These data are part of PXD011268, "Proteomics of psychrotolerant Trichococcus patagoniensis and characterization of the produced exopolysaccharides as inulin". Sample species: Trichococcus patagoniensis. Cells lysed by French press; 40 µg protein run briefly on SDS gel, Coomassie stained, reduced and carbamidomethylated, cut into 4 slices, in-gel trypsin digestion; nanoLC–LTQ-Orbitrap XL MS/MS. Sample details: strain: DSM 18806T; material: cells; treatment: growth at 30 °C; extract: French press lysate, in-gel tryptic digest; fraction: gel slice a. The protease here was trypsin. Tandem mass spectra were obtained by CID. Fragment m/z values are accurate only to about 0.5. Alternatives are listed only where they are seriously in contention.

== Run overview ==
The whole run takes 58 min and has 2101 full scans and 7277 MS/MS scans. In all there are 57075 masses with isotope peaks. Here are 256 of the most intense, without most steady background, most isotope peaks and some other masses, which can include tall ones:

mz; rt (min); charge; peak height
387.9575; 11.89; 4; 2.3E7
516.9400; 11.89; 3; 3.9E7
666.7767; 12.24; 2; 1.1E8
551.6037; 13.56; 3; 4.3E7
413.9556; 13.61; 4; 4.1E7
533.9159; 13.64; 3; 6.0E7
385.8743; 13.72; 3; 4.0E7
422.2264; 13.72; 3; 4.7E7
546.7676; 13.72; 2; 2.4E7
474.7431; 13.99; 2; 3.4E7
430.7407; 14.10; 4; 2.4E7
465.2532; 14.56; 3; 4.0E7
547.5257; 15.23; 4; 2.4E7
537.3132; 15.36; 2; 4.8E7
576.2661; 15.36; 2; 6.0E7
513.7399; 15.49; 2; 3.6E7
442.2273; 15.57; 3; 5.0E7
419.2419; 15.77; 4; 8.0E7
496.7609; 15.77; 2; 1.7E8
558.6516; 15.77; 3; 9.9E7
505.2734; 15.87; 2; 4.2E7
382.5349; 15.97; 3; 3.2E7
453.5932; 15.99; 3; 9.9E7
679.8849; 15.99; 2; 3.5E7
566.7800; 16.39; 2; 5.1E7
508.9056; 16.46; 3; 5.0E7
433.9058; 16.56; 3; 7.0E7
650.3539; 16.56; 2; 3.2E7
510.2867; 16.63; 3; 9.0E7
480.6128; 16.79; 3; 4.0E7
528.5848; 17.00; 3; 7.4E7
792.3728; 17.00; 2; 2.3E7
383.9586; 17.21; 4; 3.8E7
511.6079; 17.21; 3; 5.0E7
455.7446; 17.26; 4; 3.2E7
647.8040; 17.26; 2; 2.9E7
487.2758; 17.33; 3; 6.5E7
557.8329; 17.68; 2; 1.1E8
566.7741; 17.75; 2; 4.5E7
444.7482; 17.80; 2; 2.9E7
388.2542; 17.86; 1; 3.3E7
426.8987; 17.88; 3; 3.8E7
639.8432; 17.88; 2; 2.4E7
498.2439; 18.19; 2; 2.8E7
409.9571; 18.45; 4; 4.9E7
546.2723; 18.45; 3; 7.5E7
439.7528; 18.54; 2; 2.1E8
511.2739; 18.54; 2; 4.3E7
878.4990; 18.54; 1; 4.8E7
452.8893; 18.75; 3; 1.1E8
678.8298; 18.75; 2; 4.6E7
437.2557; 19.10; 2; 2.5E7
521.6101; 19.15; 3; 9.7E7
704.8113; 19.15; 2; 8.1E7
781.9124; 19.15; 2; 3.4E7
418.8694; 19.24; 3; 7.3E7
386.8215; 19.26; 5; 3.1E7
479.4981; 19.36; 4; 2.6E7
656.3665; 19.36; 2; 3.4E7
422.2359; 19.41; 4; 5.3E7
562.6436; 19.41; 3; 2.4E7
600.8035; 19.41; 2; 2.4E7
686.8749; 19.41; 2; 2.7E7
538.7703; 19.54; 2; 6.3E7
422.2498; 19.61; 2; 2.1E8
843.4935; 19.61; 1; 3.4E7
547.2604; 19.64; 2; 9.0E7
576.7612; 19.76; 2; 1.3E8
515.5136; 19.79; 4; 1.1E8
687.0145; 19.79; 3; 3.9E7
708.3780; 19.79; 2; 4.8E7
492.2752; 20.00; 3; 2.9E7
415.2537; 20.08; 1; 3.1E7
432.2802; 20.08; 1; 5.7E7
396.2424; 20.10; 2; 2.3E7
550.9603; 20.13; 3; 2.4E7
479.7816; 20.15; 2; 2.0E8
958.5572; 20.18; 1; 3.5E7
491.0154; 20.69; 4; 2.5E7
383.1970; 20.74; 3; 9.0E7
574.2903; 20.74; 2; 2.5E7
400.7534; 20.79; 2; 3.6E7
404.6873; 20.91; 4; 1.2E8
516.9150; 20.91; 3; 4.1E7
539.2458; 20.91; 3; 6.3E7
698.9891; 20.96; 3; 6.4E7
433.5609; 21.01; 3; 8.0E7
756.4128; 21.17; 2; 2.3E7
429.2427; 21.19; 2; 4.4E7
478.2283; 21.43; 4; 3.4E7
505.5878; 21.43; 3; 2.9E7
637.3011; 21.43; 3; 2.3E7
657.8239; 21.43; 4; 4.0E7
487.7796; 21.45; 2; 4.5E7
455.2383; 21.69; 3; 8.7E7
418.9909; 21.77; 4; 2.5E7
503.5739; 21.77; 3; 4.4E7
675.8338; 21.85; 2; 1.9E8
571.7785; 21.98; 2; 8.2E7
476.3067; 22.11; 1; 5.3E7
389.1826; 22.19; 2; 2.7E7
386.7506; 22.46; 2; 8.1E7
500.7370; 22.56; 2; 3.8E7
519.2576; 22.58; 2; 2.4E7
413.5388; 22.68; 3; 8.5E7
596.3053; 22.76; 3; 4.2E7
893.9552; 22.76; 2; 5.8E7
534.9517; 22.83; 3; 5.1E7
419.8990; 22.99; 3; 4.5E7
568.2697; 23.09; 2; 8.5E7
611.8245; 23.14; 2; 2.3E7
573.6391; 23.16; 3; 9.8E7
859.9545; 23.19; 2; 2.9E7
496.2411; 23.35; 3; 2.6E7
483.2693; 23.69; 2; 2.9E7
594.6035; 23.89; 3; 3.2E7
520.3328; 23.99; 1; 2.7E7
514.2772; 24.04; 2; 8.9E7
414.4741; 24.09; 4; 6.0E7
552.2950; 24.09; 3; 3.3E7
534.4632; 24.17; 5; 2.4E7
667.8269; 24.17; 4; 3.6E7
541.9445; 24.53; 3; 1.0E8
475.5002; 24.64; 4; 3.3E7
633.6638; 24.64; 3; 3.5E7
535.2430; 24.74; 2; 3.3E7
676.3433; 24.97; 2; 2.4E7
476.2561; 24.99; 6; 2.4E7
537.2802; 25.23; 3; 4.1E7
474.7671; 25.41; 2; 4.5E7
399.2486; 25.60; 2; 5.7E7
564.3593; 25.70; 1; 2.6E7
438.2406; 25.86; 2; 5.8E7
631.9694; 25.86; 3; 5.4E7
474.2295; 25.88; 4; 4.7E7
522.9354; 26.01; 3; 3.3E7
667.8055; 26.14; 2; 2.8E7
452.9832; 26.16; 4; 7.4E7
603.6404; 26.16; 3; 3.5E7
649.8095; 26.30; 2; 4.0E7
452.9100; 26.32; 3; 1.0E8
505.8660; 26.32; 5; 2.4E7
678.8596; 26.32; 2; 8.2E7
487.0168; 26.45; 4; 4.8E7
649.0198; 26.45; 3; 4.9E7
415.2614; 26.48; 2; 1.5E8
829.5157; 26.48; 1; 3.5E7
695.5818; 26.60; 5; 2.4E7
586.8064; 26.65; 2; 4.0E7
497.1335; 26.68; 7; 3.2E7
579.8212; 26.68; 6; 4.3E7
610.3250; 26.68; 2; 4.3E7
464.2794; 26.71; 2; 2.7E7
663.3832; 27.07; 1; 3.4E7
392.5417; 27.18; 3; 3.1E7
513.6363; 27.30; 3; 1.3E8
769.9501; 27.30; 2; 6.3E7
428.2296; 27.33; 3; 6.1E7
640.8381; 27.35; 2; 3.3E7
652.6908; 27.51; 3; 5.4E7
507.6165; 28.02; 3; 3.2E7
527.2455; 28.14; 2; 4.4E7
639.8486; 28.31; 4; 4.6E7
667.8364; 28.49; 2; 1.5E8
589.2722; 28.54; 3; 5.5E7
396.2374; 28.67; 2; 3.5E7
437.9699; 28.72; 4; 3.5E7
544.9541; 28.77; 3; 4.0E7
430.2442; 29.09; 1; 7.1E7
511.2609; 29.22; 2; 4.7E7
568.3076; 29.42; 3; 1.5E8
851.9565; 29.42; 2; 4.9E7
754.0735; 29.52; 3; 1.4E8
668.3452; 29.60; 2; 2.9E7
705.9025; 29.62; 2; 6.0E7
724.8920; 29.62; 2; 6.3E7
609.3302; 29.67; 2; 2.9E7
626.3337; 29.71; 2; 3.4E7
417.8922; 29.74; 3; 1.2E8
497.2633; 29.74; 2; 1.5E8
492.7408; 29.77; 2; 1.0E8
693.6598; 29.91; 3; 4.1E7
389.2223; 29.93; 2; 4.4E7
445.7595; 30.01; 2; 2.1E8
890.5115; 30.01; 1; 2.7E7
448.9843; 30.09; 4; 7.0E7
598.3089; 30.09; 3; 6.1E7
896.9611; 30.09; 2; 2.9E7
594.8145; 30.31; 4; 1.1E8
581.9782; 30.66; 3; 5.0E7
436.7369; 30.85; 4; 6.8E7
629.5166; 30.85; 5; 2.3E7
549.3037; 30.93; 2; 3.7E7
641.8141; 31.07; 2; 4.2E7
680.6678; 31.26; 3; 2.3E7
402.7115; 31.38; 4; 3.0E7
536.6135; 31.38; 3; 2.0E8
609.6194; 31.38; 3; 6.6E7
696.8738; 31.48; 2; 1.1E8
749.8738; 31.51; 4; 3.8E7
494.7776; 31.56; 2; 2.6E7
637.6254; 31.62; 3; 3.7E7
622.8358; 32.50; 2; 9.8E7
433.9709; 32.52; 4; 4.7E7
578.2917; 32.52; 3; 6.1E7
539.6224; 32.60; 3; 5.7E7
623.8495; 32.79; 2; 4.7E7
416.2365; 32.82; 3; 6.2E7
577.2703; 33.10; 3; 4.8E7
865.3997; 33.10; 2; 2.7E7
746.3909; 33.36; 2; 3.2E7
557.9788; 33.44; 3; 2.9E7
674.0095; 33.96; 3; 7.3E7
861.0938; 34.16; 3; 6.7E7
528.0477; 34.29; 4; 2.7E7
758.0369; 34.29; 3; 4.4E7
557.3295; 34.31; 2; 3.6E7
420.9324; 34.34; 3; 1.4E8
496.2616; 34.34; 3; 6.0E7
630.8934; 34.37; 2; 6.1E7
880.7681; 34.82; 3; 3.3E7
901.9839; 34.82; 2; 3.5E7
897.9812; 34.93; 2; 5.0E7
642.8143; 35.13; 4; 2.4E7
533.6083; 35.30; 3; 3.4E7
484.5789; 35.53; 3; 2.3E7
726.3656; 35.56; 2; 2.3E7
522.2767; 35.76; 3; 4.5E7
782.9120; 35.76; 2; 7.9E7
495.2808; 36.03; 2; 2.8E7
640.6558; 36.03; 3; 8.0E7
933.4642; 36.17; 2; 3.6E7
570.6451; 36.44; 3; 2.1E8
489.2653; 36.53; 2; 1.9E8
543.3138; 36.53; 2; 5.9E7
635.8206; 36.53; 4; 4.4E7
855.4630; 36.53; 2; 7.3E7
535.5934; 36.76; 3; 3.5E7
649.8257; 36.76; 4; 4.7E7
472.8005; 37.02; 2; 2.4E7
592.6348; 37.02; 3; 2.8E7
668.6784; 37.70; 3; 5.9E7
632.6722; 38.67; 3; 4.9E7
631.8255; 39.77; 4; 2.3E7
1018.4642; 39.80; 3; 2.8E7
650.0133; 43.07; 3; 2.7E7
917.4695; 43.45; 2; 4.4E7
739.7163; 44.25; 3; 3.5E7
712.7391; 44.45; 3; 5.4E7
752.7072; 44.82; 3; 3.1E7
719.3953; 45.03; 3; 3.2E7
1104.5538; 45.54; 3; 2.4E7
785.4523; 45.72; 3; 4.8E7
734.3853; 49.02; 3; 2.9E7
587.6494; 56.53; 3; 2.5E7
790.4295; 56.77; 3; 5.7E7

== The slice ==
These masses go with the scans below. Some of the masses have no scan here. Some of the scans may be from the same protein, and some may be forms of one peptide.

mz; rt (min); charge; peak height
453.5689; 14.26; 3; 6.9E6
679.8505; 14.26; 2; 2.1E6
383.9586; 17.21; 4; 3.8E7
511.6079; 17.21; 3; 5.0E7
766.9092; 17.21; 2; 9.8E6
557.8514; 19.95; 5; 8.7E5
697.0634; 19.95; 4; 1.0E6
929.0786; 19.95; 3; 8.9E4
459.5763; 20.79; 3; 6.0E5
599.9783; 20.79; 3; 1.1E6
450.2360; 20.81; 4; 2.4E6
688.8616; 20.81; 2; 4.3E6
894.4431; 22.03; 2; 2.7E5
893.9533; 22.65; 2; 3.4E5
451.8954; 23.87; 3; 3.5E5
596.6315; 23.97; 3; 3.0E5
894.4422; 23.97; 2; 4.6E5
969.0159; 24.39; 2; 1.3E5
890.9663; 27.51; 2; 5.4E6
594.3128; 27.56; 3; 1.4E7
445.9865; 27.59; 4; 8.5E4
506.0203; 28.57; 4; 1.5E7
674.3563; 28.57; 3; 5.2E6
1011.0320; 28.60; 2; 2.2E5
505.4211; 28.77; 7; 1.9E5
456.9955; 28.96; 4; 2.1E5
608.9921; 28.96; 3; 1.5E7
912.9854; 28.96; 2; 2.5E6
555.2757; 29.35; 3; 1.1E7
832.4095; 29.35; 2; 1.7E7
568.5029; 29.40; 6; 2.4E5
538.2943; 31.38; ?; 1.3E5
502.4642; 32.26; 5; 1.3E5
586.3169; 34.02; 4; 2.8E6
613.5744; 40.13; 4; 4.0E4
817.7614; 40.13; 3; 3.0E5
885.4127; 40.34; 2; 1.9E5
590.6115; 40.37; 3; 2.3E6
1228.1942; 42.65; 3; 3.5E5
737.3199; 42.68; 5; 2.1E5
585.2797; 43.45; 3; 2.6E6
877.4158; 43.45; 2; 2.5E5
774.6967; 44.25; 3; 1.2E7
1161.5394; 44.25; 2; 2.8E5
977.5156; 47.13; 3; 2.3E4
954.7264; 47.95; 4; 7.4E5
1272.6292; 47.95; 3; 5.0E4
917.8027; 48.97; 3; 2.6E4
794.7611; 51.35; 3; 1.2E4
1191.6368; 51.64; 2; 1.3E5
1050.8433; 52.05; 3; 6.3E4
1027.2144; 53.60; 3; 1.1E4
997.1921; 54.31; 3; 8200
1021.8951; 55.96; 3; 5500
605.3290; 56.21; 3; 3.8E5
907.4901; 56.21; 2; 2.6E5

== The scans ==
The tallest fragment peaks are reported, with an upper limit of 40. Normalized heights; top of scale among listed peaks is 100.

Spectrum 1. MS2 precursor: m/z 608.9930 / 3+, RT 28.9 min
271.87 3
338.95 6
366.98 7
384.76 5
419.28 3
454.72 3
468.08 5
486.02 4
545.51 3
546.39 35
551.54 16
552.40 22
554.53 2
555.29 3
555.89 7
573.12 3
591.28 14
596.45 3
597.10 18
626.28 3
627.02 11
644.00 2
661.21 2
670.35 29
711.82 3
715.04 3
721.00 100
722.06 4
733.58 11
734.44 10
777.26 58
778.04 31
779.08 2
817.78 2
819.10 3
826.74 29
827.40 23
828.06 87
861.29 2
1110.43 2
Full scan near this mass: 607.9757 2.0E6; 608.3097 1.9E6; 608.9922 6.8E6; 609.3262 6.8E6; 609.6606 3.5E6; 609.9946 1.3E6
Peaks accounted for: y6²⁺ 419.28, y7²⁺ 454.72, y15³⁺ 552.40, b6-H2O 555.29, y9²⁺ 555.89, y10²⁺ 591.28, b7-H2O 626.28, y11²⁺ 627.02, y12²⁺ 670.35, y13-H2O²⁺ 711.82, y13²⁺ 721.00, y14²⁺ 777.26, y15²⁺ 828.06, y9 1110.43
Likeliest peptide: GITITSAATTAQWKGYR - 99%
Protein: Elongation factor G (fusA, A0A2T5IP98)

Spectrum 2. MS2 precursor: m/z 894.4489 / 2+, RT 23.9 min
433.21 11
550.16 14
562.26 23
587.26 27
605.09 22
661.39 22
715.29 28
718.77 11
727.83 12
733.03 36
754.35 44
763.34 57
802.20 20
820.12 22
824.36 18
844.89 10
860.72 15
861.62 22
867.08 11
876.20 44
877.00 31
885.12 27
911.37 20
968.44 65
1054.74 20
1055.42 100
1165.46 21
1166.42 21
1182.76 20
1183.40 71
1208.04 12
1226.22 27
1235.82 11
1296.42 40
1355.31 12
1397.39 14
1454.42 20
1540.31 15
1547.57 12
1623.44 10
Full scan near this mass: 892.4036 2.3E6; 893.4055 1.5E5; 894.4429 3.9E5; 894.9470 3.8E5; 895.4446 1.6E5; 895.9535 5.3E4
Peaks accounted for: y4 433.21, y5 562.26, b6-H2O 587.26, b6 605.09, y6 661.39, b7-H2O 715.29, y14-H2O²⁺ 718.77, y14²⁺ 727.83, b7 733.03, y15-H2O²⁺ 754.35, y15²⁺ 763.34, b8-H2O 802.20, b8 820.12, y7 824.36, y16²⁺ 844.89, precursor-H2O²⁺ 885.12, y8 911.37, y9 968.44, y10 1055.42, y11-NH3 1166.42, y11 1183.40, b12 1226.22, y12 1296.42, b13 1355.31, y13 1397.39, y14 1454.42, b15 1540.31, b16-H2O 1623.44
Likeliest peptide: VYAGTLQSGSYVQ[+0.9840]NATK - 90%; else VYAGTLQSGSYVQN[+0.9840]ATK - 10%
The fragments leave the site open.
Protein: Elongation factor G (fusA, A0A2T5IP98)

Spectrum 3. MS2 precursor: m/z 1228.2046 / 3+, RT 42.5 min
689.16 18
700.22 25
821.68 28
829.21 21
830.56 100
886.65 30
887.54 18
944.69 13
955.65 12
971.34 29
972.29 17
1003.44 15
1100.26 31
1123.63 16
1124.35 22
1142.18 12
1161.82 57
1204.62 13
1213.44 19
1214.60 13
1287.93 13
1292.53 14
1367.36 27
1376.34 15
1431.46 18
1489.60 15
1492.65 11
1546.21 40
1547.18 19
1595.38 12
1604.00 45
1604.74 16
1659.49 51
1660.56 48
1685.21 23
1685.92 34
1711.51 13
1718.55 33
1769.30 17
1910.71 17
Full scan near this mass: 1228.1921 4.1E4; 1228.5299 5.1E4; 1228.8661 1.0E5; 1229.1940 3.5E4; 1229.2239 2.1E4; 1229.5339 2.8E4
Peaks accounted for: b6-NH3 or y11²⁺ 689.16, y5 700.22, y6 829.21, y14²⁺ 830.56, y15²⁺ 886.65, y16²⁺ 944.69, b16²⁺ 955.65, y8 971.34, y8 13C 972.29, b17-H2O²⁺ 1003.44, y9 1100.26, y19²⁺ 1142.18, y29³⁺ 1161.82, y30³⁺ 1204.62, y10 1213.44, y10 13C 1214.60, y21²⁺ 1287.93, b22²⁺ 1292.53, y23²⁺ 1367.36, y11 1376.34, y24²⁺ 1431.46, y25²⁺ 1489.60, y26²⁺ 1546.21, y27²⁺ 1604.00, y14 1659.49, y14 13C 1660.56, y28²⁺ 1685.21, b29²⁺ 1718.55, b16 1910.71
Likeliest peptide: AEIYDNDEGTEYHEEDIPADYLEAAEEWHTK - 99%
Protein: Elongation factor G (fusA, A0A2T5IP98)

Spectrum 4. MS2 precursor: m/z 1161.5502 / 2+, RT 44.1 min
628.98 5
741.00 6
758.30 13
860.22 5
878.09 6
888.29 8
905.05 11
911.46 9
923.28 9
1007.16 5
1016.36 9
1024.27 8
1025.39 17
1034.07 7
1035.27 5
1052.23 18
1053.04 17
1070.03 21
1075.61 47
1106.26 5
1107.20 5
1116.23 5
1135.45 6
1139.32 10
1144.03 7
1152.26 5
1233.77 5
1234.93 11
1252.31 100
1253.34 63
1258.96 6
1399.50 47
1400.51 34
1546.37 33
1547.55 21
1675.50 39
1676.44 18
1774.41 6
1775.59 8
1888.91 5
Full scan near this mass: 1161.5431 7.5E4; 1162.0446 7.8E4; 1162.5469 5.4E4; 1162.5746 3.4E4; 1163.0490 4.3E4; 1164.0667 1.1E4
Peaks accounted for: b6-H2O 628.98, b7-H2O 758.30, b8-H2O 905.05, y8 911.46, b8 923.28, y9-NH3 1007.16, y9 1024.27, y17²⁺ 1025.39, b9-H2O 1052.23, b9 1070.03, y18²⁺ 1075.61, a10 1139.32, precursor-H2O²⁺ 1152.26, y11 1252.31, y11 13C 1253.34, y12 1399.50, y12 13C 1400.51, y13 1546.37, y13 13C 1547.55, y14 1675.50, y14 13C 1676.44, y16 1888.91
Likeliest peptide: TATC[+57.0215]NVEFFPMLC[+57.0215]GSAFKNK - 99%
Protein: Elongation factor G (fusA, A0A2T5IP98)

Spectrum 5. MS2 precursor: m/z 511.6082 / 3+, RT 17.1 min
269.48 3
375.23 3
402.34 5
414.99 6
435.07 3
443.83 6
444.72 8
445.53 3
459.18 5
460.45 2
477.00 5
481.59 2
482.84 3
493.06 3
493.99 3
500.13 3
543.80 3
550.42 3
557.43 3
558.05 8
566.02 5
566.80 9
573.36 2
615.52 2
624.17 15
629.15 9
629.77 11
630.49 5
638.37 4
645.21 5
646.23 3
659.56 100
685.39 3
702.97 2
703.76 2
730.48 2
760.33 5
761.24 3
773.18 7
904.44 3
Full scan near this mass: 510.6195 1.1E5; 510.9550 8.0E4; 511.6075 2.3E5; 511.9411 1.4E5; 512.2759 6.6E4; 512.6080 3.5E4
Peaks accounted for: y8²⁺ 444.72, y4 459.18, y10²⁺ 566.80, b11²⁺ 573.36, y11²⁺ 624.17, y6 629.15, b12²⁺ 629.77, b6 645.21, y12²⁺ 659.56, y7 760.33, y7 13C 761.24, b7 773.18, b8 904.44
Likeliest peptide: SKADQDKMGIALQK - 99%
Protein: Elongation factor G (fusA, A0A2T5IP98)

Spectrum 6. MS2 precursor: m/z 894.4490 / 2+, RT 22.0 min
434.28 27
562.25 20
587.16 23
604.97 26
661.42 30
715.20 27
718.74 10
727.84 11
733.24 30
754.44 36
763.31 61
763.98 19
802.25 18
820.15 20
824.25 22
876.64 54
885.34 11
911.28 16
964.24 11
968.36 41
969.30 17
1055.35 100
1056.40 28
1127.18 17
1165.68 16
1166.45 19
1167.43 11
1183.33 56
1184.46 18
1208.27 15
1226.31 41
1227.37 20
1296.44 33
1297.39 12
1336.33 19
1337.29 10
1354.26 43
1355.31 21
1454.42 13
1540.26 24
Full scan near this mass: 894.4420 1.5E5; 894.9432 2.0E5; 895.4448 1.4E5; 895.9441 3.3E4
Same precursor as scan 2, but 2 min earlier. A modification may sit on another residue here, which would move the fragments between the two sites. Recurring here: scan 2's y8, y9, y10, y11, y12, y14, y14²⁺ and y15²⁺.
Peaks accounted for: y4 434.28, y5 562.25, b6-H2O 587.16, b6 604.97, y6 661.42, b7-H2O 715.20, y14-H2O²⁺ 718.74, y14²⁺ 727.84, b7 733.24, y15-H2O²⁺ 754.44, y15²⁺ 763.31, b8-H2O 802.25, b8 820.15, y7 824.25, precursor-H2O²⁺ 885.34, y8 911.28, b10 964.24, y9 968.36, y9 13C 969.30, y10 1055.35, y10 13C 1056.40, b11 1127.18, y11-NH3 1166.45, y11-NH3 13C 1167.43, y11 1183.33, y11 13C 1184.46, b12 1226.31, b12 13C 1227.37, y12 1296.44, y12 13C 1297.39, b13-H2O 1336.33, b13-H2O 13C 1337.29, b13 1354.26, b13 13C 1355.31, y14 1454.42
Likeliest peptide: VYAGTLQSGSYVQN[+0.9840]ATK - 70%; else VYAGTLQSGSYVQ[+0.9840]NATK - 25%
The fragments leave the site open.
Protein: Elongation factor G (fusA, A0A2T5IP98)

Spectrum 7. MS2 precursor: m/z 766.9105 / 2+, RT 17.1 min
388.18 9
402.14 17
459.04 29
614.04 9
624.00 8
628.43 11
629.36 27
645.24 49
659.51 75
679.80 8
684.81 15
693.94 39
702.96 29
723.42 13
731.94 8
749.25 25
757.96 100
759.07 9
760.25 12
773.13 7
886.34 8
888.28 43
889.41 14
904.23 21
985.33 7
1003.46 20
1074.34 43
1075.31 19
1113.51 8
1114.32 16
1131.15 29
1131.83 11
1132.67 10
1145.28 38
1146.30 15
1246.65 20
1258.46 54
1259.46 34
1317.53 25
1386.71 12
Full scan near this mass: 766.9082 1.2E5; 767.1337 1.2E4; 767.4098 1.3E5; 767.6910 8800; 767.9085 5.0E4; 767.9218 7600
The same neutral mass as scan 5, at another charge and at about the same time. The peaks in common include scan 5's b6, b7, b8, y4, y6, y7, y11²⁺ and y12²⁺.
Peaks accounted for: y3 388.18, b4 402.14, y4 459.04, y11²⁺ 624.00, y6 629.36, b6 645.24, y12²⁺ 659.51, b13²⁺ 693.94, y13²⁺ 723.42, precursor-H2O²⁺ 757.96, y7 760.25, b7 773.13, b8-H2O 886.34, y8 888.28, y8 13C 889.41, b8 904.23, y9-H2O 985.33, y9 1003.46, b10 1074.34, b10 13C 1075.31, y10-H2O 1113.51, b11 1145.28, b11 13C 1146.30, y11 1246.65, b12 1258.46, b12 13C 1259.46, y12 1317.53, b13 1386.71
Likeliest peptide: SKADQDKMGIALQK - 99%
Protein: Elongation factor G (fusA, A0A2T5IP98)

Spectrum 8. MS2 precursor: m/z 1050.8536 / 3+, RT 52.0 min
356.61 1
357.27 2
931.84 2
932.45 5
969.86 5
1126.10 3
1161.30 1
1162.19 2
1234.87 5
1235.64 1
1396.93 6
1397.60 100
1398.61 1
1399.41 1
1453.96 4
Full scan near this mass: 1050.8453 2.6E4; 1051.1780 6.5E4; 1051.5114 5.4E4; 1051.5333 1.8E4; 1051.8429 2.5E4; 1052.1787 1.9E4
Peaks accounted for: b3 357.27, y27³⁺ 932.45, y28³⁺ 969.86, y22²⁺ 1126.10, y27²⁺ 1397.60
Likeliest peptide: NEIPEVFAGDIAAAVGLKDTTTGDTLC[+57.0215]DEK - 60%
Protein: Elongation factor G (fusA, A0A2T5IP98), if the peptide is right

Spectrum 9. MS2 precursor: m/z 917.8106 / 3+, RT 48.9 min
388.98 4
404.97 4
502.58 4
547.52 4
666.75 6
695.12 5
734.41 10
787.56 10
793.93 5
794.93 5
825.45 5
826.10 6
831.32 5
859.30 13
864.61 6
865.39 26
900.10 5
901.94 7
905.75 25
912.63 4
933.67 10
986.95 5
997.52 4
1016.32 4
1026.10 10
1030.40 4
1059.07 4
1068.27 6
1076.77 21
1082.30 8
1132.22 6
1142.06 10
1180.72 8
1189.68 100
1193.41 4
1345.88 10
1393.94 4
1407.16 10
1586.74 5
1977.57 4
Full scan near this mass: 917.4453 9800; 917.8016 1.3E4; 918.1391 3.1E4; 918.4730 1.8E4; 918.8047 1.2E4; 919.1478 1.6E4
Peaks accounted for: y3 388.98, y9²⁺ 547.52, y13²⁺ 734.41, y22-H2O³⁺ 787.56, y7-H2O 825.45, y24-H2O³⁺ 859.30, y24³⁺ 865.39, y17²⁺ 933.67, y18²⁺ 997.52, y19²⁺ 1026.10, y20²⁺ 1076.77, y21-H2O²⁺ 1132.22, y22-H2O²⁺ 1180.72, y22²⁺ 1189.68
Likeliest peptide: ASTNPETGQTIIAGMGELHLDIIVDR - 90%
Protein: Elongation factor G (fusA, A0A2T5IP98)

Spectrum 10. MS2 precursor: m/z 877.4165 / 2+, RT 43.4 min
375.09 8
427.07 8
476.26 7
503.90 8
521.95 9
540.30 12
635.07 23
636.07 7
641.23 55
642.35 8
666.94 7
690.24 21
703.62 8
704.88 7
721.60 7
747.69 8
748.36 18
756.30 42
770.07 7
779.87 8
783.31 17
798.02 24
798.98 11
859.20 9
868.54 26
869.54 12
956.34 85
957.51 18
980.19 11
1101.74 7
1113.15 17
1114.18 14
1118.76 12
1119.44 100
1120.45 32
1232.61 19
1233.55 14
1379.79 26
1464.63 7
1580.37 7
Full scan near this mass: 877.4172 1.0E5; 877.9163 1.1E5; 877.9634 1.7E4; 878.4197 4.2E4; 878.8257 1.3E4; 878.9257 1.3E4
Peaks accounted for: b4 375.09, y3 427.07, b5-H2O 503.90, b5 521.95, y4 540.30, b6 635.07, b6 13C 636.07, y5 641.23, y5 13C 642.35, y11²⁺ 690.24, y12²⁺ 748.36, y6 756.30, y13²⁺ 783.31, b7 798.02, b7 13C 798.98, precursor-H2O²⁺ 868.54, y8 956.34, y8 13C 957.51, b9-H2O 980.19, b10 1113.15, b10 13C 1114.18, y9 1119.44, y9 13C 1120.45, y10 1232.61, y10 13C 1233.55, y11 1379.79, b13 1464.63
Likeliest peptide: MGADFLYSLDTLHDR - 99%
Protein: Elongation factor G (fusA, A0A2T5IP98)

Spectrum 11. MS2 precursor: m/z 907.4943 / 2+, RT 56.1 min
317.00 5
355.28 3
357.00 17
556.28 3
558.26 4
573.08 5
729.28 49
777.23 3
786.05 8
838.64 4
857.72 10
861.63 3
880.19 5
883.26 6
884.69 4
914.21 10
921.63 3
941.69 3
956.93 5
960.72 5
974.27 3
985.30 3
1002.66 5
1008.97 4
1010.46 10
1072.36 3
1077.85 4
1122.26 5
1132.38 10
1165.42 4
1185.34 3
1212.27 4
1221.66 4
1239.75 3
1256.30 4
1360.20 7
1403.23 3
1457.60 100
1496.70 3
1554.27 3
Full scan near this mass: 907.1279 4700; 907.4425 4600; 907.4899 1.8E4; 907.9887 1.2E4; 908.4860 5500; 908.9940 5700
Peaks accounted for: y3 317.00, b3 357.00, y6 558.26, y15²⁺ 729.28, y16²⁺ 786.05, y9 857.72, b8-NH3 883.26, y10 914.21, y11 985.30, b10 1072.36, y12 1132.38, b11 1185.34, b12 1256.30, y15 1457.60
Likeliest peptide: NEIPEVFAGDIAAAVGLK - 99%
Protein: Elongation factor G (fusA, A0A2T5IP98)

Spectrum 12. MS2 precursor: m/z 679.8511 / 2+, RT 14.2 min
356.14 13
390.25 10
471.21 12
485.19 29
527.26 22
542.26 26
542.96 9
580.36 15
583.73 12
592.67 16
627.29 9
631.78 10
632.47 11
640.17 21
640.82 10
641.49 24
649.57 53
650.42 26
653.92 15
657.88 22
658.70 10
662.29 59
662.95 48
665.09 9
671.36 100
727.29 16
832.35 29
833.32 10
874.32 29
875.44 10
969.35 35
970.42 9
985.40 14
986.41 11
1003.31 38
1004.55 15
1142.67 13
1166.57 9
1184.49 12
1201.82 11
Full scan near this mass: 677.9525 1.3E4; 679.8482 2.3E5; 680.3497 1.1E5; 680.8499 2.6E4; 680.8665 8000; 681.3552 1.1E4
Peaks accounted for: b3 356.14, y3 390.25, b4 485.19, y4 527.26, b9²⁺ 542.26, y9²⁺ 580.36, b10²⁺ 592.67, y5 640.17, y6 727.29, b7 832.35, b7 13C 833.32, y7 874.32, y7 13C 875.44, b8 969.35, b8 13C 970.42, y8-H2O 985.40, y8 1003.31, b10-H2O 1166.57, b10 1184.49
Likeliest peptide: AQREFSLHNTR - 99%
Protein: Elongation factor G (fusA, A0A2T5IP98)

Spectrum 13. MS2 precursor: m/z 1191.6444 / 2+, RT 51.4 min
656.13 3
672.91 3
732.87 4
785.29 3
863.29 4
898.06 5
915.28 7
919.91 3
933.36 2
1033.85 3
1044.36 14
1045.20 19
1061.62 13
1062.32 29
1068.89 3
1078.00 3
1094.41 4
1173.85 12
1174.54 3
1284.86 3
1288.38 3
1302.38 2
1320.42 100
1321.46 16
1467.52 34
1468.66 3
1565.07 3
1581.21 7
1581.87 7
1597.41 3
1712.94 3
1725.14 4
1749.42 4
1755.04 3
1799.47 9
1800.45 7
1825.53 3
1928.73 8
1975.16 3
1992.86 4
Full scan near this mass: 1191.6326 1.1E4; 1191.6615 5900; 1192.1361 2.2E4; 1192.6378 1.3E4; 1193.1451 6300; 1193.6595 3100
Peaks accounted for: y6 656.13, y7 785.29, b8 915.28, b9-H2O 1044.36, b9-NH3 1045.20, b9 1062.32, y19-H2O²⁺ 1068.89, y19²⁺ 1078.00, y10 1094.41, b11 1288.38, y12-H2O 1302.38, y12 1320.42, y12 13C 1321.46, y13 1467.52, y13 13C 1468.66, b14 1597.41, y16 1799.47, y16 13C 1800.45, b16 1825.53, y17 1928.73, b18-NH3 1992.86
Likeliest peptide: QVILESMNFPEPVIEVAIEPK - 99%
Protein: Elongation factor G (fusA, A0A2T5IP98)

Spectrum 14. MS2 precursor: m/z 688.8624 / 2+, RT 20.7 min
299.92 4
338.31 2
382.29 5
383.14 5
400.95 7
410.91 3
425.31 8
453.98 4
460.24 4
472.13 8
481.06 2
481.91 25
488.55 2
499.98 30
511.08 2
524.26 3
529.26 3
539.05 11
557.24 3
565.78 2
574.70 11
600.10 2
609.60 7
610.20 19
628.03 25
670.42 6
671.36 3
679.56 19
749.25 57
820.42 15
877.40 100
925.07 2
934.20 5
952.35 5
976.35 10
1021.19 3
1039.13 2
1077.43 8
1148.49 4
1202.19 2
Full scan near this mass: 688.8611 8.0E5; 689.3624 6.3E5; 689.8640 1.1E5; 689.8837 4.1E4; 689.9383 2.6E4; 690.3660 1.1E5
Peaks accounted for: b3 299.92, b4-H2O 383.14, b4 400.95, y3 425.31, a5 472.13, b5-H2O 481.91, y9²⁺ 488.55, b5 499.98, y4 524.26, a6 529.26, b6-H2O or y10²⁺ 539.05, b6 557.24, y11²⁺ 574.70, a7 600.10, b7-H2O 610.20, b7 628.03, precursor-H2O²⁺ 679.56, y6 749.25, y7 820.42, y8 877.40, b10 952.35, y9 976.35, y10 1077.43, y11 1148.49
Likeliest peptide: VEATVGAPQVSYR - 99%
Protein: Elongation factor G (fusA, A0A2T5IP98)

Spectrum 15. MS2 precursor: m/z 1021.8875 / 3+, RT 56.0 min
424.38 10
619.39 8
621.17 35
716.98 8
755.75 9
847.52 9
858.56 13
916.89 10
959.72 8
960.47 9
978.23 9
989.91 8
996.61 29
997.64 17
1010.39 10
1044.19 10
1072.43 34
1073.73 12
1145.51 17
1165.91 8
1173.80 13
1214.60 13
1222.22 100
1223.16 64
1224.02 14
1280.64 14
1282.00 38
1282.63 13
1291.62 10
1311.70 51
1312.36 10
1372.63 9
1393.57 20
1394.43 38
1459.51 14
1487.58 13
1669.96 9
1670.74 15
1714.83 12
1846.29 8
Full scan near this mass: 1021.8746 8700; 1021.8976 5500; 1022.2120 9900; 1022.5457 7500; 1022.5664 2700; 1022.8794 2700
Peaks accounted for: y7²⁺ 424.38, y5 619.39, b6 621.17, y7 or b24-H2O³⁺ 847.52, b18²⁺ 959.72, y8 960.47, y18²⁺ 996.61, b10 1072.43, y10 1145.51, b22²⁺ 1165.91, y21²⁺ 1173.80, b23-NH3²⁺ or b23-H2O²⁺ 1214.60, y22²⁺ 1222.22, y23-NH3²⁺ or y23-H2O²⁺ 1282.00, b12 1282.63, a13 1311.70, y12 or b26²⁺ 1393.57, b27²⁺ 1459.51, b16 1670.74
Likeliest peptide: LNANAHPIQLPIGSEDTFKGIIDLVEMK - 90%
Protein: Elongation factor G (fusA, A0A2T5IP98)

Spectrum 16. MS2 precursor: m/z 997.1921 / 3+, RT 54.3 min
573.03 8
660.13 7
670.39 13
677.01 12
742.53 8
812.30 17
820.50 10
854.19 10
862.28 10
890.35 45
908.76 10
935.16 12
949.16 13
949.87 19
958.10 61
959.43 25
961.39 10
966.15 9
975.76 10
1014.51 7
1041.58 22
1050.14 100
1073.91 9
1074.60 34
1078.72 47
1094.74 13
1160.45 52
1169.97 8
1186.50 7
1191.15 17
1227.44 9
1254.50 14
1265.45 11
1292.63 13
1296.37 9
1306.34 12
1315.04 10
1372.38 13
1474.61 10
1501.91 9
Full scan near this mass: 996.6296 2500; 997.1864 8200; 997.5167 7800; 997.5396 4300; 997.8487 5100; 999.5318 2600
Peaks accounted for: y6 670.39, y25³⁺ 862.28, y8 890.35, b17²⁺ 908.76, b18²⁺ 958.10, y9 961.39, b20-H2O²⁺ 1041.58, y20-H2O²⁺ or b20²⁺ 1050.14, y10 1074.60, b21²⁺ 1078.72, y21²⁺ 1094.74, b22²⁺ 1160.45, b24²⁺ 1265.45, y25²⁺ 1292.63, b25-H2O²⁺ 1306.34, b25²⁺ 1315.04
Likeliest peptide: EYIPAVEAGLRDAMENGVLAGYPLVDVK - 90%
Protein: Elongation factor G (fusA, A0A2T5IP98)

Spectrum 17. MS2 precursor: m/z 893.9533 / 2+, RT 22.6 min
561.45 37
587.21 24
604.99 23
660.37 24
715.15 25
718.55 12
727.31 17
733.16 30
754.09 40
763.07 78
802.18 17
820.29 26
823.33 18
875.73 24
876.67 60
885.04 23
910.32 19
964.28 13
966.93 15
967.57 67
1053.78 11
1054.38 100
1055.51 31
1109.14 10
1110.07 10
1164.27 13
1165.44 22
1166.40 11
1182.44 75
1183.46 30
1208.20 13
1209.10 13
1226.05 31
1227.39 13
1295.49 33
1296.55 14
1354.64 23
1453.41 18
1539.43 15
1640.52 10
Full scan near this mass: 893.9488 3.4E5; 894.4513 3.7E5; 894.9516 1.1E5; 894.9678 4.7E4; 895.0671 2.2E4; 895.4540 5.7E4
Compared with scan 2, the neutral mass is about 0.99 Da lighter. Recurring here: that scan's b6, b7, b8 and y15²⁺.
Peaks accounted for: y5 561.45, b6-H2O 587.21, b6 604.99, y6 660.37, b7-H2O 715.15, y14²⁺ 727.31, b7 733.16, y15²⁺ 763.07, b8-H2O 802.18, b8 820.29, y7 823.33, precursor-H2O²⁺ 885.04, y8 910.32, b10 964.28, y9 967.57, y10 1054.38, y10 13C 1055.51, y11-NH3 1165.44, y11-NH3 13C 1166.40, y11 1182.44, y11 13C 1183.46, y12 1295.49, y12 13C 1296.55, b13 1354.64, y14 1453.41, b15 1539.43, b16 1640.52
Likeliest peptide: VYAGTLQSGSYVQNATK - 99%
Protein: Elongation factor G (fusA, A0A2T5IP98)

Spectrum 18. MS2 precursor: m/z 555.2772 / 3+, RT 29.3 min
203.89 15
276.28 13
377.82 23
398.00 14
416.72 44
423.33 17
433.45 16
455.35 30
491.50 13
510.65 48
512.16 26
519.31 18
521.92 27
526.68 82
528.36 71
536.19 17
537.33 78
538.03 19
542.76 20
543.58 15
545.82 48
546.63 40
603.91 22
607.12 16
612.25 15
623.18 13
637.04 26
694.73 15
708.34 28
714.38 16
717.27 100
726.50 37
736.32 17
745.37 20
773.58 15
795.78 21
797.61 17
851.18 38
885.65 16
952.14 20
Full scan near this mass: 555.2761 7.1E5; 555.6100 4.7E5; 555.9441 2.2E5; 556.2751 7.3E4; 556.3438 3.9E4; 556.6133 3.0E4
Peaks accounted for: b5 512.16, y4 536.19, y5 607.12, b12-H2O²⁺ 612.25, b13²⁺ 694.73, y13²⁺ 726.50, y6 736.32, y7 851.18, y8 952.14
Likeliest peptide: LVEAVAETDEALM[+15.9949]EK - 99%
Protein: Elongation factor G (fusA, A0A2T5IP98)

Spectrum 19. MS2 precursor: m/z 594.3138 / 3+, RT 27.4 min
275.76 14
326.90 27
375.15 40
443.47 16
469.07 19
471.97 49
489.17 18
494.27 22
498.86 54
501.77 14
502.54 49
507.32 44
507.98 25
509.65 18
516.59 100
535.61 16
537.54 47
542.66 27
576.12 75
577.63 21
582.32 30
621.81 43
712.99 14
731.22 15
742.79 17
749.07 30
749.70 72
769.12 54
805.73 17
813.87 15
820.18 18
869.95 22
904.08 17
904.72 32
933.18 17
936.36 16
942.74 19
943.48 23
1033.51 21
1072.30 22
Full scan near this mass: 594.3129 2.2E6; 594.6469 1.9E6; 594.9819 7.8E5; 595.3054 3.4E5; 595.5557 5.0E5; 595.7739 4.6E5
Peaks accounted for: y5²⁺ 326.90, y9²⁺ 489.17, y14³⁺ 502.54, b10-H2O²⁺ 507.98, y6 749.70, b7 805.73, b8 904.72
Likeliest peptide: EFKVEATVGAPQVSYR - 90%
Protein: Elongation factor G (fusA, A0A2T5IP98)

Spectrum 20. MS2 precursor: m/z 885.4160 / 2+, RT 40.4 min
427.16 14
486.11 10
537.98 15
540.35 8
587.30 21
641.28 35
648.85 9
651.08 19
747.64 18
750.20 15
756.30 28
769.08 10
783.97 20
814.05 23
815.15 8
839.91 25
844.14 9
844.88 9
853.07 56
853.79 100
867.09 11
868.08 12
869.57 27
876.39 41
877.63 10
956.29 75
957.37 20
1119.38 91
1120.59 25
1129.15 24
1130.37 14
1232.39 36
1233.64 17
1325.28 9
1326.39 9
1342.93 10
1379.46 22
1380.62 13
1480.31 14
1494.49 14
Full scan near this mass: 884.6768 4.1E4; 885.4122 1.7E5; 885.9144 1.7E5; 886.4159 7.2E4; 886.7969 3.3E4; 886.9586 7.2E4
Compared with scan 10, the neutral mass is about 16.00 Da heavier. Shared peaks include scan 10's y3, y4, y5, y6, y8, y9, y10 and y11. Moved by the same mass: that scan's b5 to 537.98, b6 to 651.08, b7 to 814.05, b10 to 1129.15, b13 to 1480.31.
Peaks accounted for: y3 427.16, b5 537.98, y4 540.35, y5 641.28, b6 651.08, y12²⁺ 747.64, y6 756.30, b7 814.05, b7 13C 815.15, precursor-H2O²⁺ 876.39, y8 956.29, y8 13C 957.37, y9 1119.38, b10 1129.15, y10 1232.39, b12-H2O 1325.28, y11 1379.46, y11 13C 1380.62, b13 1480.31, y12 1494.49
Likeliest peptide: M[+15.9949]GADFLYSLDTLHDR - 99%
Protein: Elongation factor G (fusA, A0A2T5IP98)

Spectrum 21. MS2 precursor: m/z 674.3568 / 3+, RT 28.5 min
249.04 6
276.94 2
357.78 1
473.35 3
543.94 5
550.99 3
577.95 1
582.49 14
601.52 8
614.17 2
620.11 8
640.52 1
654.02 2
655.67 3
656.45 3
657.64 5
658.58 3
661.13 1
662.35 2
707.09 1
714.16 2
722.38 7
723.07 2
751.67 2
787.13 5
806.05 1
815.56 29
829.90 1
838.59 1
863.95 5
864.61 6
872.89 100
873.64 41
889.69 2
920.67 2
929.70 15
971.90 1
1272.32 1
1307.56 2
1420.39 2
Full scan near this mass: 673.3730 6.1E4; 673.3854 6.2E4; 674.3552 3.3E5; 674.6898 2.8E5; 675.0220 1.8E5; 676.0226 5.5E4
Peaks accounted for: a2 249.04, b2 276.94, y4 473.35, y14³⁺ 543.94, y9²⁺ 550.99, y15³⁺ 582.49, y16³⁺ 620.11, y11²⁺ 657.64, y12²⁺ 722.38, y13²⁺ 787.13, y14²⁺ 815.56, y15-H2O²⁺ 863.95, y15²⁺ 872.89, y16²⁺ 929.70, b11 1307.56
Likeliest peptide: YLDGEEITKEELKQGIR - 99%
Protein: Elongation factor G (fusA, A0A2T5IP98)

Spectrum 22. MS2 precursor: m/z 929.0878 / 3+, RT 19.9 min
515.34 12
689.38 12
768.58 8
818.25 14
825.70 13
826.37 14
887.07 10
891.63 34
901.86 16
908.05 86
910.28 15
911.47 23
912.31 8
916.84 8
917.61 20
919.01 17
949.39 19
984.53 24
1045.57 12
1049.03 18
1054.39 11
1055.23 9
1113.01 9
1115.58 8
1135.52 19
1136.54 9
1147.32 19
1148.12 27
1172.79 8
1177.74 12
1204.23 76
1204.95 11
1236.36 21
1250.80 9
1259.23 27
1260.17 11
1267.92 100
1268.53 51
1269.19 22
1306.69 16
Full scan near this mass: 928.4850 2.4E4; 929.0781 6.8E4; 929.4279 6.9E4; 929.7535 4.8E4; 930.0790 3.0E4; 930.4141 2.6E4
Peaks accounted for: y5 689.38, b14²⁺ 768.58, y6 818.25, b15²⁺ 826.37, y22³⁺ 891.63, b16²⁺ 919.01, y7 949.39, b17²⁺ 984.53, b9 1045.57, b18²⁺ 1049.03, y17²⁺ 1054.39, b19²⁺ 1113.01, y8 1135.52, y8 13C 1136.54, y19²⁺ 1147.32, b20²⁺ 1177.74, y20²⁺ 1204.23, y21²⁺ 1267.92
Likeliest peptide: IHKIGETHEGASQM[+15.9949]DWMEQEQER - 99%
Protein: Elongation factor G (fusA, A0A2T5IP98)

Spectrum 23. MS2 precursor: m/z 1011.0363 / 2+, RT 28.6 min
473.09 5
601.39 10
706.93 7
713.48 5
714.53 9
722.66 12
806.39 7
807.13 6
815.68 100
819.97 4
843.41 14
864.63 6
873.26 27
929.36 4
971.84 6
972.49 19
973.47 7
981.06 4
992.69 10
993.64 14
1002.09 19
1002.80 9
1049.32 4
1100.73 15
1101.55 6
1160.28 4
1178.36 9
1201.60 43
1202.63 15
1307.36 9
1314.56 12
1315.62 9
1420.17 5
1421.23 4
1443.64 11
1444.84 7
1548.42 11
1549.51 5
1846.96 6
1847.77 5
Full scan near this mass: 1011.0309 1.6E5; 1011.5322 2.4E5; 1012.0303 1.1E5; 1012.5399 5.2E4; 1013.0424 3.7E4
Same neutral mass as scan 21, in a different charge state and at about the same time. Shared peaks include that scan's b11, y4, y12²⁺, y14²⁺, y15²⁺ and y16²⁺.
Peaks accounted for: y4 473.09, y5 or y10²⁺ 601.39, b6 706.93, y12-H2O²⁺ 713.48, y6 714.53, y12²⁺ 722.66, y14-H2O²⁺ 806.39, y14²⁺ 815.68, y7 843.41, y15²⁺ 873.26, y16²⁺ 929.36, y8 972.49, y8 13C 973.47, precursor-H2O²⁺ 1002.09, precursor-NH3²⁺ 1002.80, b9 1049.32, y9 1100.73, y9 13C 1101.55, b10-H2O 1160.28, b10 1178.36, y10 1201.60, y10 13C 1202.63, b11 1307.36, y11 1314.56, y11 13C 1315.62, y12 1443.64, b13 1548.42, b13 13C 1549.51, b16 1846.96, b16 13C 1847.77
Likeliest peptide: YLDGEEITKEELKQGIR - 99%
Protein: Elongation factor G (fusA, A0A2T5IP98)

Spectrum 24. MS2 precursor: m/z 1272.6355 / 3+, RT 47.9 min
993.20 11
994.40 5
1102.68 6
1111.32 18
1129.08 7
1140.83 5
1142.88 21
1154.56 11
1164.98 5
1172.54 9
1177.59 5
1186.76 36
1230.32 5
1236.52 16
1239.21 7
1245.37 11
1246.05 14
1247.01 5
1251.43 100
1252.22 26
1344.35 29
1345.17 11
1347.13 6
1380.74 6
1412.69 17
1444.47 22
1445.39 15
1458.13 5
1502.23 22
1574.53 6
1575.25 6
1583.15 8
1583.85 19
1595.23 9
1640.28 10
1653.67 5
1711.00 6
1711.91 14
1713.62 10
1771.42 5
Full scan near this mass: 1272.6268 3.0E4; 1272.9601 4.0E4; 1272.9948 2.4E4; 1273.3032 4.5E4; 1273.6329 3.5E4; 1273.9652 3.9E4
Peaks accounted for: y9 993.20, y20²⁺ or b10-H2O 1111.32, b10 1129.08, b21²⁺ 1186.76, b11 1230.32, y24²⁺ 1344.35, y13 1444.47, y13 13C 1445.39, y26²⁺ 1458.13, y28²⁺ 1583.15, b14 1595.23, b30²⁺ 1653.67, b31²⁺ 1711.00, y30²⁺ 1713.62
Likeliest peptide: M[+15.9949]GADFLYSLDTLHDRLNANAHPIQLPIGSEDTFK - 90%
Protein: Elongation factor G (fusA, A0A2T5IP98)

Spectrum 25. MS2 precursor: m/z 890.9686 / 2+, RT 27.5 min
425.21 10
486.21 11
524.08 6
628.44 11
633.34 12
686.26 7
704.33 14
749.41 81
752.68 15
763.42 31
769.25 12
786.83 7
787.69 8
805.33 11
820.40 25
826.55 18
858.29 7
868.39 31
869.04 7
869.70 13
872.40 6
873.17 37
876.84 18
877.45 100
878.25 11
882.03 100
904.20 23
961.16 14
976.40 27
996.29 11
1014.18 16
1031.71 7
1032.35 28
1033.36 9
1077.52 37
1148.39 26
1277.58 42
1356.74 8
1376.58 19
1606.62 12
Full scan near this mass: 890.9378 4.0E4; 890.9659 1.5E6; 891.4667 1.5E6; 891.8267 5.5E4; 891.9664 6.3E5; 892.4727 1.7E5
Against scan 14, the neutral mass is about 404.21 Da heavier. Shared peaks include scan 14's y3, y4, y6, y7, y8, y9, y10 and y11. Shifted by that mass: scan 14's b3 to 704.33 (b6 here), b4 to 805.33 (b7 here), b5 to 904.20 (b8 here), b6 to 961.16 (b9 here), b7 to 1032.35 (b10 here).
Peaks accounted for: y3 425.21, b4-H2O 486.21, y4 524.08, b5 633.34, b6-H2O 686.26, b6 704.33, y6 749.41, y14²⁺ 752.68, b7 805.33, y7 820.40, y15²⁺ 826.55, y8 877.45, y8 13C 878.25, precursor-H2O²⁺ 882.03, b8 904.20, b9 961.16, y9 976.40, b10 1032.35, b10 13C 1033.36, y10 1077.52, y11 1148.39, y12 1277.58, b13 1356.74, y13 1376.58, b15 1606.62
Likeliest peptide: EFKVEATVGAPQVSYR - 99%
Protein: Elongation factor G (fusA, A0A2T5IP98)

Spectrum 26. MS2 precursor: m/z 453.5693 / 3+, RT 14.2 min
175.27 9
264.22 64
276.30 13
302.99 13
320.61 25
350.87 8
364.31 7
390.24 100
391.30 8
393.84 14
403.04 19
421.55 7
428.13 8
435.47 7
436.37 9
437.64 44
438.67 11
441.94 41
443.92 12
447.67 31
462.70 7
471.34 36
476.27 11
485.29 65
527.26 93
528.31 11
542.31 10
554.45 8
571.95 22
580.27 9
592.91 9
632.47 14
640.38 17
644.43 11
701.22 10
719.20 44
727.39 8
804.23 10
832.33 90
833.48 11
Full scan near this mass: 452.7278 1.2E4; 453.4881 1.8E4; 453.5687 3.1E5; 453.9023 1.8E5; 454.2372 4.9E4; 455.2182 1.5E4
The same neutral mass as scan 12, in a different charge state and at about the same time. The peaks in common include that scan's b7, b9²⁺, b10²⁺, y3, y4, y5, y6 and y9²⁺.
Peaks accounted for: y1 175.27, y4²⁺ 264.22, y2 276.30, y5²⁺ 320.61, y6²⁺ 364.31, y3 390.24, y3 13C 391.30, y7²⁺ 437.64, precursor-H2O³⁺ 447.67, b8-H2O²⁺ 476.27, b4 or b8²⁺ 485.29, y4 527.26, y4 13C 528.31, b9²⁺ 542.31, y9²⁺ 580.27, b10²⁺ 592.91, b5 632.47, y5 640.38, y10²⁺ 644.43, b6 719.20, y6 727.39, b7 832.33, b7 13C 833.48
Likeliest peptide: AQREFSLHNTR - 99%
Protein: Elongation factor G (fusA, A0A2T5IP98)

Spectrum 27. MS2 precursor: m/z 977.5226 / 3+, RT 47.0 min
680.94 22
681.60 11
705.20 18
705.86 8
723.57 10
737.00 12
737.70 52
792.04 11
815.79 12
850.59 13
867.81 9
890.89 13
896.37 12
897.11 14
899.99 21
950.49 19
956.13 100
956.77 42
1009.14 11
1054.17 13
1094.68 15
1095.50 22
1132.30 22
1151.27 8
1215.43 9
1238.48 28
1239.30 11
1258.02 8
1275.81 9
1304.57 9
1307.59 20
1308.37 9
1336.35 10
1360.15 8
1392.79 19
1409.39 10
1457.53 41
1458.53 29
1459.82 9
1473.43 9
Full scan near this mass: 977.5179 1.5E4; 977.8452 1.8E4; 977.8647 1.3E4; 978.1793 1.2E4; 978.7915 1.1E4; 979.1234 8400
Peaks accounted for: y14²⁺ or b11²⁺ 680.94, b12²⁺ 737.70, b21³⁺ 792.04, b14²⁺ or y17²⁺ 850.59, b15²⁺ 899.99, b17²⁺ 1009.14, y20²⁺ 1054.17, b19²⁺ 1095.50, y23²⁺ 1215.43, b23²⁺ 1258.02, b24²⁺ 1307.59, b25²⁺ 1336.35, b26²⁺ 1392.79, y26²⁺ 1409.39, y15 1457.53, y15 13C 1458.53
Likeliest peptide: ILQM[+15.9949]HANHRNEIPEVFAGDIAAAVGLK - 99%
Protein: Elongation factor G (fusA, A0A2T5IP98)

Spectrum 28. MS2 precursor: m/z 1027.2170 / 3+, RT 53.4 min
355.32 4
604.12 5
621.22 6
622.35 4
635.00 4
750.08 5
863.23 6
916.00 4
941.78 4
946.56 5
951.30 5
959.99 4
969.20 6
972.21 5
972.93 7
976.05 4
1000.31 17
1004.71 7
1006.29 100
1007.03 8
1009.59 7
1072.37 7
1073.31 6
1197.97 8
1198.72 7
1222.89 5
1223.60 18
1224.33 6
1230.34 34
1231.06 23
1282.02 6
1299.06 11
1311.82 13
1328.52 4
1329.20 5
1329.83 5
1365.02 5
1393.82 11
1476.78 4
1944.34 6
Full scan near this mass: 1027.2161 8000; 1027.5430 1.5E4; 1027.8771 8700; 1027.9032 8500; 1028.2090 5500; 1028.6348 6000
Relative to scan 15, this peptide measures about 15.99 Da heavier. Recurring here: that scan's b6, b10 and b18²⁺. Shifted by that mass, divided by the ion's charge: scan 15's y5 to 635.00, y18²⁺ to 1004.71, y22²⁺ to 1230.34.
Peaks accounted for: b6-NH3 604.12, b6 621.22, y5 635.00, y6 750.08, y7 863.23, b18²⁺ 959.99, y18²⁺ 1004.71, b10 1072.37, b23²⁺ 1223.60, y22²⁺ 1230.34, y23²⁺ 1299.06, b25²⁺ 1329.20, b26²⁺ 1393.82
Likeliest peptide: LNANAHPIQLPIGSEDTFKGIIDLVEM[+15.9949]K - 90%
Protein: Elongation factor G (fusA, A0A2T5IP98)

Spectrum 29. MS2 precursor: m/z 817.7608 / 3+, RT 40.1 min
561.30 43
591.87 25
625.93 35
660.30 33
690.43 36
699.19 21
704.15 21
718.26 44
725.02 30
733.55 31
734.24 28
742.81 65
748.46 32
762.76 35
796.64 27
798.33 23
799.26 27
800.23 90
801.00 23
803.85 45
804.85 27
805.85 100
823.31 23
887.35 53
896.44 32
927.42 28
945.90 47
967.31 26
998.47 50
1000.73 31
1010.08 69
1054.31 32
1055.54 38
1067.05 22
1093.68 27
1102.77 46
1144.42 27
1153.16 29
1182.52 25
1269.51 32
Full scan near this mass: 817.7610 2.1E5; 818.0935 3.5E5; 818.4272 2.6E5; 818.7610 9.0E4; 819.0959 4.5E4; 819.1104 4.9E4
Against scan 17, this peptide measures about 664.37 Da heavier. The peaks in common include scan 17's y5, y6, y7, y9, y10, y11 and y15²⁺.
Peaks accounted for: y5 561.30, y11²⁺ 591.87, y6 660.30, b12²⁺ or y13²⁺ 699.19, b13²⁺ 742.81, y15²⁺ 762.76, y7 823.31, b16²⁺ 896.44, b7 927.42, b17²⁺ 945.90, y9 967.31, b8 998.47, b18²⁺ 1010.08, y10 1054.31, b9 1055.54, b19²⁺ 1067.05, b20-H2O²⁺ 1093.68, b20²⁺ 1102.77, b21²⁺ 1153.16, y11 1182.52
Likeliest peptide: LTFFRVYAGTLQSGSYVQNATK - 99%
Protein: Elongation factor G (fusA, A0A2T5IP98)

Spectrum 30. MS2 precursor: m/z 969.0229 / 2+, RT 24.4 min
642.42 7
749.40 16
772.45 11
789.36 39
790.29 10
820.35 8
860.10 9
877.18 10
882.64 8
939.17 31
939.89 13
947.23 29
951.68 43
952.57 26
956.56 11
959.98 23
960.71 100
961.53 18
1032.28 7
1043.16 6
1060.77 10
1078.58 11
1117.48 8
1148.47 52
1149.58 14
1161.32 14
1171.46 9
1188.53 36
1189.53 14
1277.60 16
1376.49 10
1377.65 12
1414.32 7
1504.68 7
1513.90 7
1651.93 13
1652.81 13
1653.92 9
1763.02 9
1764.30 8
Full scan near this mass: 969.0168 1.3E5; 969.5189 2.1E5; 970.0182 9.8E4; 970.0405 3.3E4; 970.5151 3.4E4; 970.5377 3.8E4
Against scan 25, the neutral mass is about 156.11 Da heavier. The peaks in common include scan 25's y6, y7, y8, y11, y12 and y13. Moved by the same mass: that scan's b5 to 789.36 (b6 here), b8 to 1060.77 (b9 here), b9 to 1117.48 (b10 here), b10 to 1188.53 (b11 here), b15 to 1763.02 (b16 here).
Peaks accounted for: b5-H2O 642.42, y6 749.40, b6-NH3 772.45, b6 789.36, b6 13C 790.29, y7 820.35, y8 877.18, precursor-H2O²⁺ 959.98, b9 1060.77, b10 1117.48, y11 1148.47, y11 13C 1149.58, b11-NH3 1171.46, b11 1188.53, b11 13C 1189.53, y12 1277.60, y13 1376.49, y14 1504.68, y15 1651.93, y15 13C 1652.81, b16 1763.02
Likeliest peptide: REFKVEATVGAPQVSYR - 99%
Protein: Elongation factor G (fusA, A0A2T5IP98)

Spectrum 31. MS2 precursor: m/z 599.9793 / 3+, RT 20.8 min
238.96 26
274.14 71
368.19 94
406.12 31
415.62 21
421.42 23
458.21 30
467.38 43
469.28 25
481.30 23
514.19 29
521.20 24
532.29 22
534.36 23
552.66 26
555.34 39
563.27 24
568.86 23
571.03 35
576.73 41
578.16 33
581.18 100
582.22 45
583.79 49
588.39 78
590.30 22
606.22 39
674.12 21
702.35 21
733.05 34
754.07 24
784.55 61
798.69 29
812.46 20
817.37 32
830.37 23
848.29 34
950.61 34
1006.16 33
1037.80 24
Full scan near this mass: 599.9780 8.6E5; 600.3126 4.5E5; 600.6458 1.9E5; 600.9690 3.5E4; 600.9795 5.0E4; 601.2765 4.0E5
Peaks accounted for: y2 274.14, y6²⁺ 368.19, b7-H2O²⁺ 415.62, y3 421.42, b9²⁺ or y4-NH3 532.29, b4 534.36, y10²⁺ 568.86, y5 606.22, y12-NH3²⁺ or y12-H2O²⁺ 702.35, b13-H2O²⁺ 754.07, y13²⁺ 784.55, b14²⁺ 812.46, b7-H2O 830.37, b7 848.29, y8 950.61
Likeliest peptide: ETFRQSVQSEGKFVR - 99%
Protein: Elongation factor G (fusA, A0A2T5IP98)

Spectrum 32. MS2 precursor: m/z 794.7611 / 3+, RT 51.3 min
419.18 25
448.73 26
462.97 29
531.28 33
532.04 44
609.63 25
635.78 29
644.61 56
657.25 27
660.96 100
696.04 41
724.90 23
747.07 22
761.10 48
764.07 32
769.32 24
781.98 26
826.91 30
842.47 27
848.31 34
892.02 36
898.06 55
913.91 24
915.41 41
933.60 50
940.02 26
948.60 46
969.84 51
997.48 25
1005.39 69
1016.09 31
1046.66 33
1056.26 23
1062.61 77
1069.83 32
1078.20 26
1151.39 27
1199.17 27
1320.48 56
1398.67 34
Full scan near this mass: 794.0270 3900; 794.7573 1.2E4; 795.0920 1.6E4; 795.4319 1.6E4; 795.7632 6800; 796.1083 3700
Same neutral mass as scan 13, in a different charge state and at about the same time. Recurring here: scan 13's b8, b9, y12 and y19²⁺.
Peaks accounted for: b11-H2O²⁺ 635.78, b11²⁺ 644.61, y12²⁺ 660.96, b16²⁺ 913.91, b8 915.41, b17-H2O²⁺ 940.02, y9 997.48, b18²⁺ 1005.39, b9 1062.61, b19²⁺ 1069.83, y19²⁺ 1078.20, y12 1320.48
Likeliest peptide: QVILESMNFPEPVIEVAIEPK - 90%
Protein: Elongation factor G (fusA, A0A2T5IP98)

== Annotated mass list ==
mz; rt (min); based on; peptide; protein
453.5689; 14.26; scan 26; AQREFSLHNTR; fusA
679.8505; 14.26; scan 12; AQREFSLHNTR; fusA
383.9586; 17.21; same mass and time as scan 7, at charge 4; SKADQDKMGIALQK; fusA
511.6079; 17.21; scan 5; SKADQDKMGIALQK; fusA
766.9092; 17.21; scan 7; SKADQDKMGIALQK; fusA
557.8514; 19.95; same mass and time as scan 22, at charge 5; IHKIGETHEGASQM[+15.9949]DWMEQEQER; fusA
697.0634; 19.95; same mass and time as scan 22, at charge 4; IHKIGETHEGASQM[+15.9949]DWMEQEQER; fusA
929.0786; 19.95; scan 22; IHKIGETHEGASQM[+15.9949]DWMEQEQER; fusA
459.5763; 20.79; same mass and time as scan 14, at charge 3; VEATVGAPQVSYR; fusA
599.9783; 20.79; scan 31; ETFRQSVQSEGKFVR; fusA
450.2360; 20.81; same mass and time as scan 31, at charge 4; ETFRQSVQSEGKFVR; fusA
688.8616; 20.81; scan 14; VEATVGAPQVSYR; fusA
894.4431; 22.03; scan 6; VYAGTLQSGSYVQN[+0.9840]ATK (site uncertain); fusA
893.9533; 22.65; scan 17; VYAGTLQSGSYVQNATK; fusA
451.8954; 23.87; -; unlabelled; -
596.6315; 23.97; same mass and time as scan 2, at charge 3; VYAGTLQSGSYVQ[+0.9840]NATK (site uncertain); fusA
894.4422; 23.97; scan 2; VYAGTLQSGSYVQ[+0.9840]NATK (site uncertain); fusA
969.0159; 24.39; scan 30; REFKVEATVGAPQVSYR; fusA
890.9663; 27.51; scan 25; EFKVEATVGAPQVSYR; fusA
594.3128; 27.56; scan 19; EFKVEATVGAPQVSYR; fusA
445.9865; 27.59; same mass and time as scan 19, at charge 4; EFKVEATVGAPQVSYR; fusA
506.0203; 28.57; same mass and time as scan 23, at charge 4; YLDGEEITKEELKQGIR; fusA
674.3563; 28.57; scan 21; YLDGEEITKEELKQGIR; fusA
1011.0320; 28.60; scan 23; YLDGEEITKEELKQGIR; fusA
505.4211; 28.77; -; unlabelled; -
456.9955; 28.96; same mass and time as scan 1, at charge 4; GITITSAATTAQWKGYR; fusA
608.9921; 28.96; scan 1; GITITSAATTAQWKGYR; fusA
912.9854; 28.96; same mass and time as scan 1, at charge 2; GITITSAATTAQWKGYR; fusA
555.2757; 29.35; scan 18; LVEAVAETDEALM[+15.9949]EK; fusA
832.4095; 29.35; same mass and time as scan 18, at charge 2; LVEAVAETDEALM[+15.9949]EK; fusA
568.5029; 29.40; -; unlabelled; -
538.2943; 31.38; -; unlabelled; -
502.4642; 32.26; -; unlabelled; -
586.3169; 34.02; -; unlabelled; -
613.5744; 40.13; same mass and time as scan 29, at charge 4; LTFFRVYAGTLQSGSYVQNATK; fusA
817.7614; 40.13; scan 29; LTFFRVYAGTLQSGSYVQNATK; fusA
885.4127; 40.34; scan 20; M[+15.9949]GADFLYSLDTLHDR; fusA
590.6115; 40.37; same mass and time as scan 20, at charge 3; M[+15.9949]GADFLYSLDTLHDR; fusA
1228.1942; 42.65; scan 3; AEIYDNDEGTEYHEEDIPADYLEAAEEWHTK; fusA
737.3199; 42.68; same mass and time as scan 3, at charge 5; AEIYDNDEGTEYHEEDIPADYLEAAEEWHTK; fusA
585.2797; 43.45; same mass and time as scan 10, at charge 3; MGADFLYSLDTLHDR; fusA
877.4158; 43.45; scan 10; MGADFLYSLDTLHDR; fusA
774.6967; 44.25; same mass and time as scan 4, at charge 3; TATC[+57.0215]NVEFFPMLC[+57.0215]GSAFKNK; fusA
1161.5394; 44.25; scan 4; TATC[+57.0215]NVEFFPMLC[+57.0215]GSAFKNK; fusA
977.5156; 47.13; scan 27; ILQM[+15.9949]HANHRNEIPEVFAGDIAAAVGLK; fusA
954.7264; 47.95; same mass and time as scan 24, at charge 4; M[+15.9949]GADFLYSLDTLHDRLNANAHPIQLPIGSEDTFK; fusA
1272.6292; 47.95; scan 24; M[+15.9949]GADFLYSLDTLHDRLNANAHPIQLPIGSEDTFK; fusA
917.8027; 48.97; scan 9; ASTNPETGQTIIAGMGELHLDIIVDR; fusA
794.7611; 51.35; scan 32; QVILESMNFPEPVIEVAIEPK; fusA
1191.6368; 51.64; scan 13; QVILESMNFPEPVIEVAIEPK; fusA
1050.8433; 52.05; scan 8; NEIPEVFAGDIAAAVGLKDTTTGDTLC[+57.0215]DEK (uncertain); fusA, if the peptide is right
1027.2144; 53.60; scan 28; LNANAHPIQLPIGSEDTFKGIIDLVEM[+15.9949]K; fusA
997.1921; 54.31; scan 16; EYIPAVEAGLRDAMENGVLAGYPLVDVK; fusA
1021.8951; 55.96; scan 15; LNANAHPIQLPIGSEDTFKGIIDLVEMK; fusA
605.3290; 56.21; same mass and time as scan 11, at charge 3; NEIPEVFAGDIAAAVGLK; fusA
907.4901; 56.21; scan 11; NEIPEVFAGDIAAAVGLK; fusA

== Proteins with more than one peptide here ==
- Scans 1, 2, 3, 4, 5, 6, 7, 9, 10, 11, 12, 13, 14, 15, 16, 17, 18, 19, 20, 21, 22, 23, 24, 25, 26, 27, 28, 29, 30, 31 and 32: 22 peptides of Elongation factor G (fusA, A0A2T5IP98). These scans cover residues 2-12, 38-77, 141-266, 325-346, 355-381, 395-429, 439-464, 467-498 and 536-563 of its 696 residues. Scan 8 may belong here too.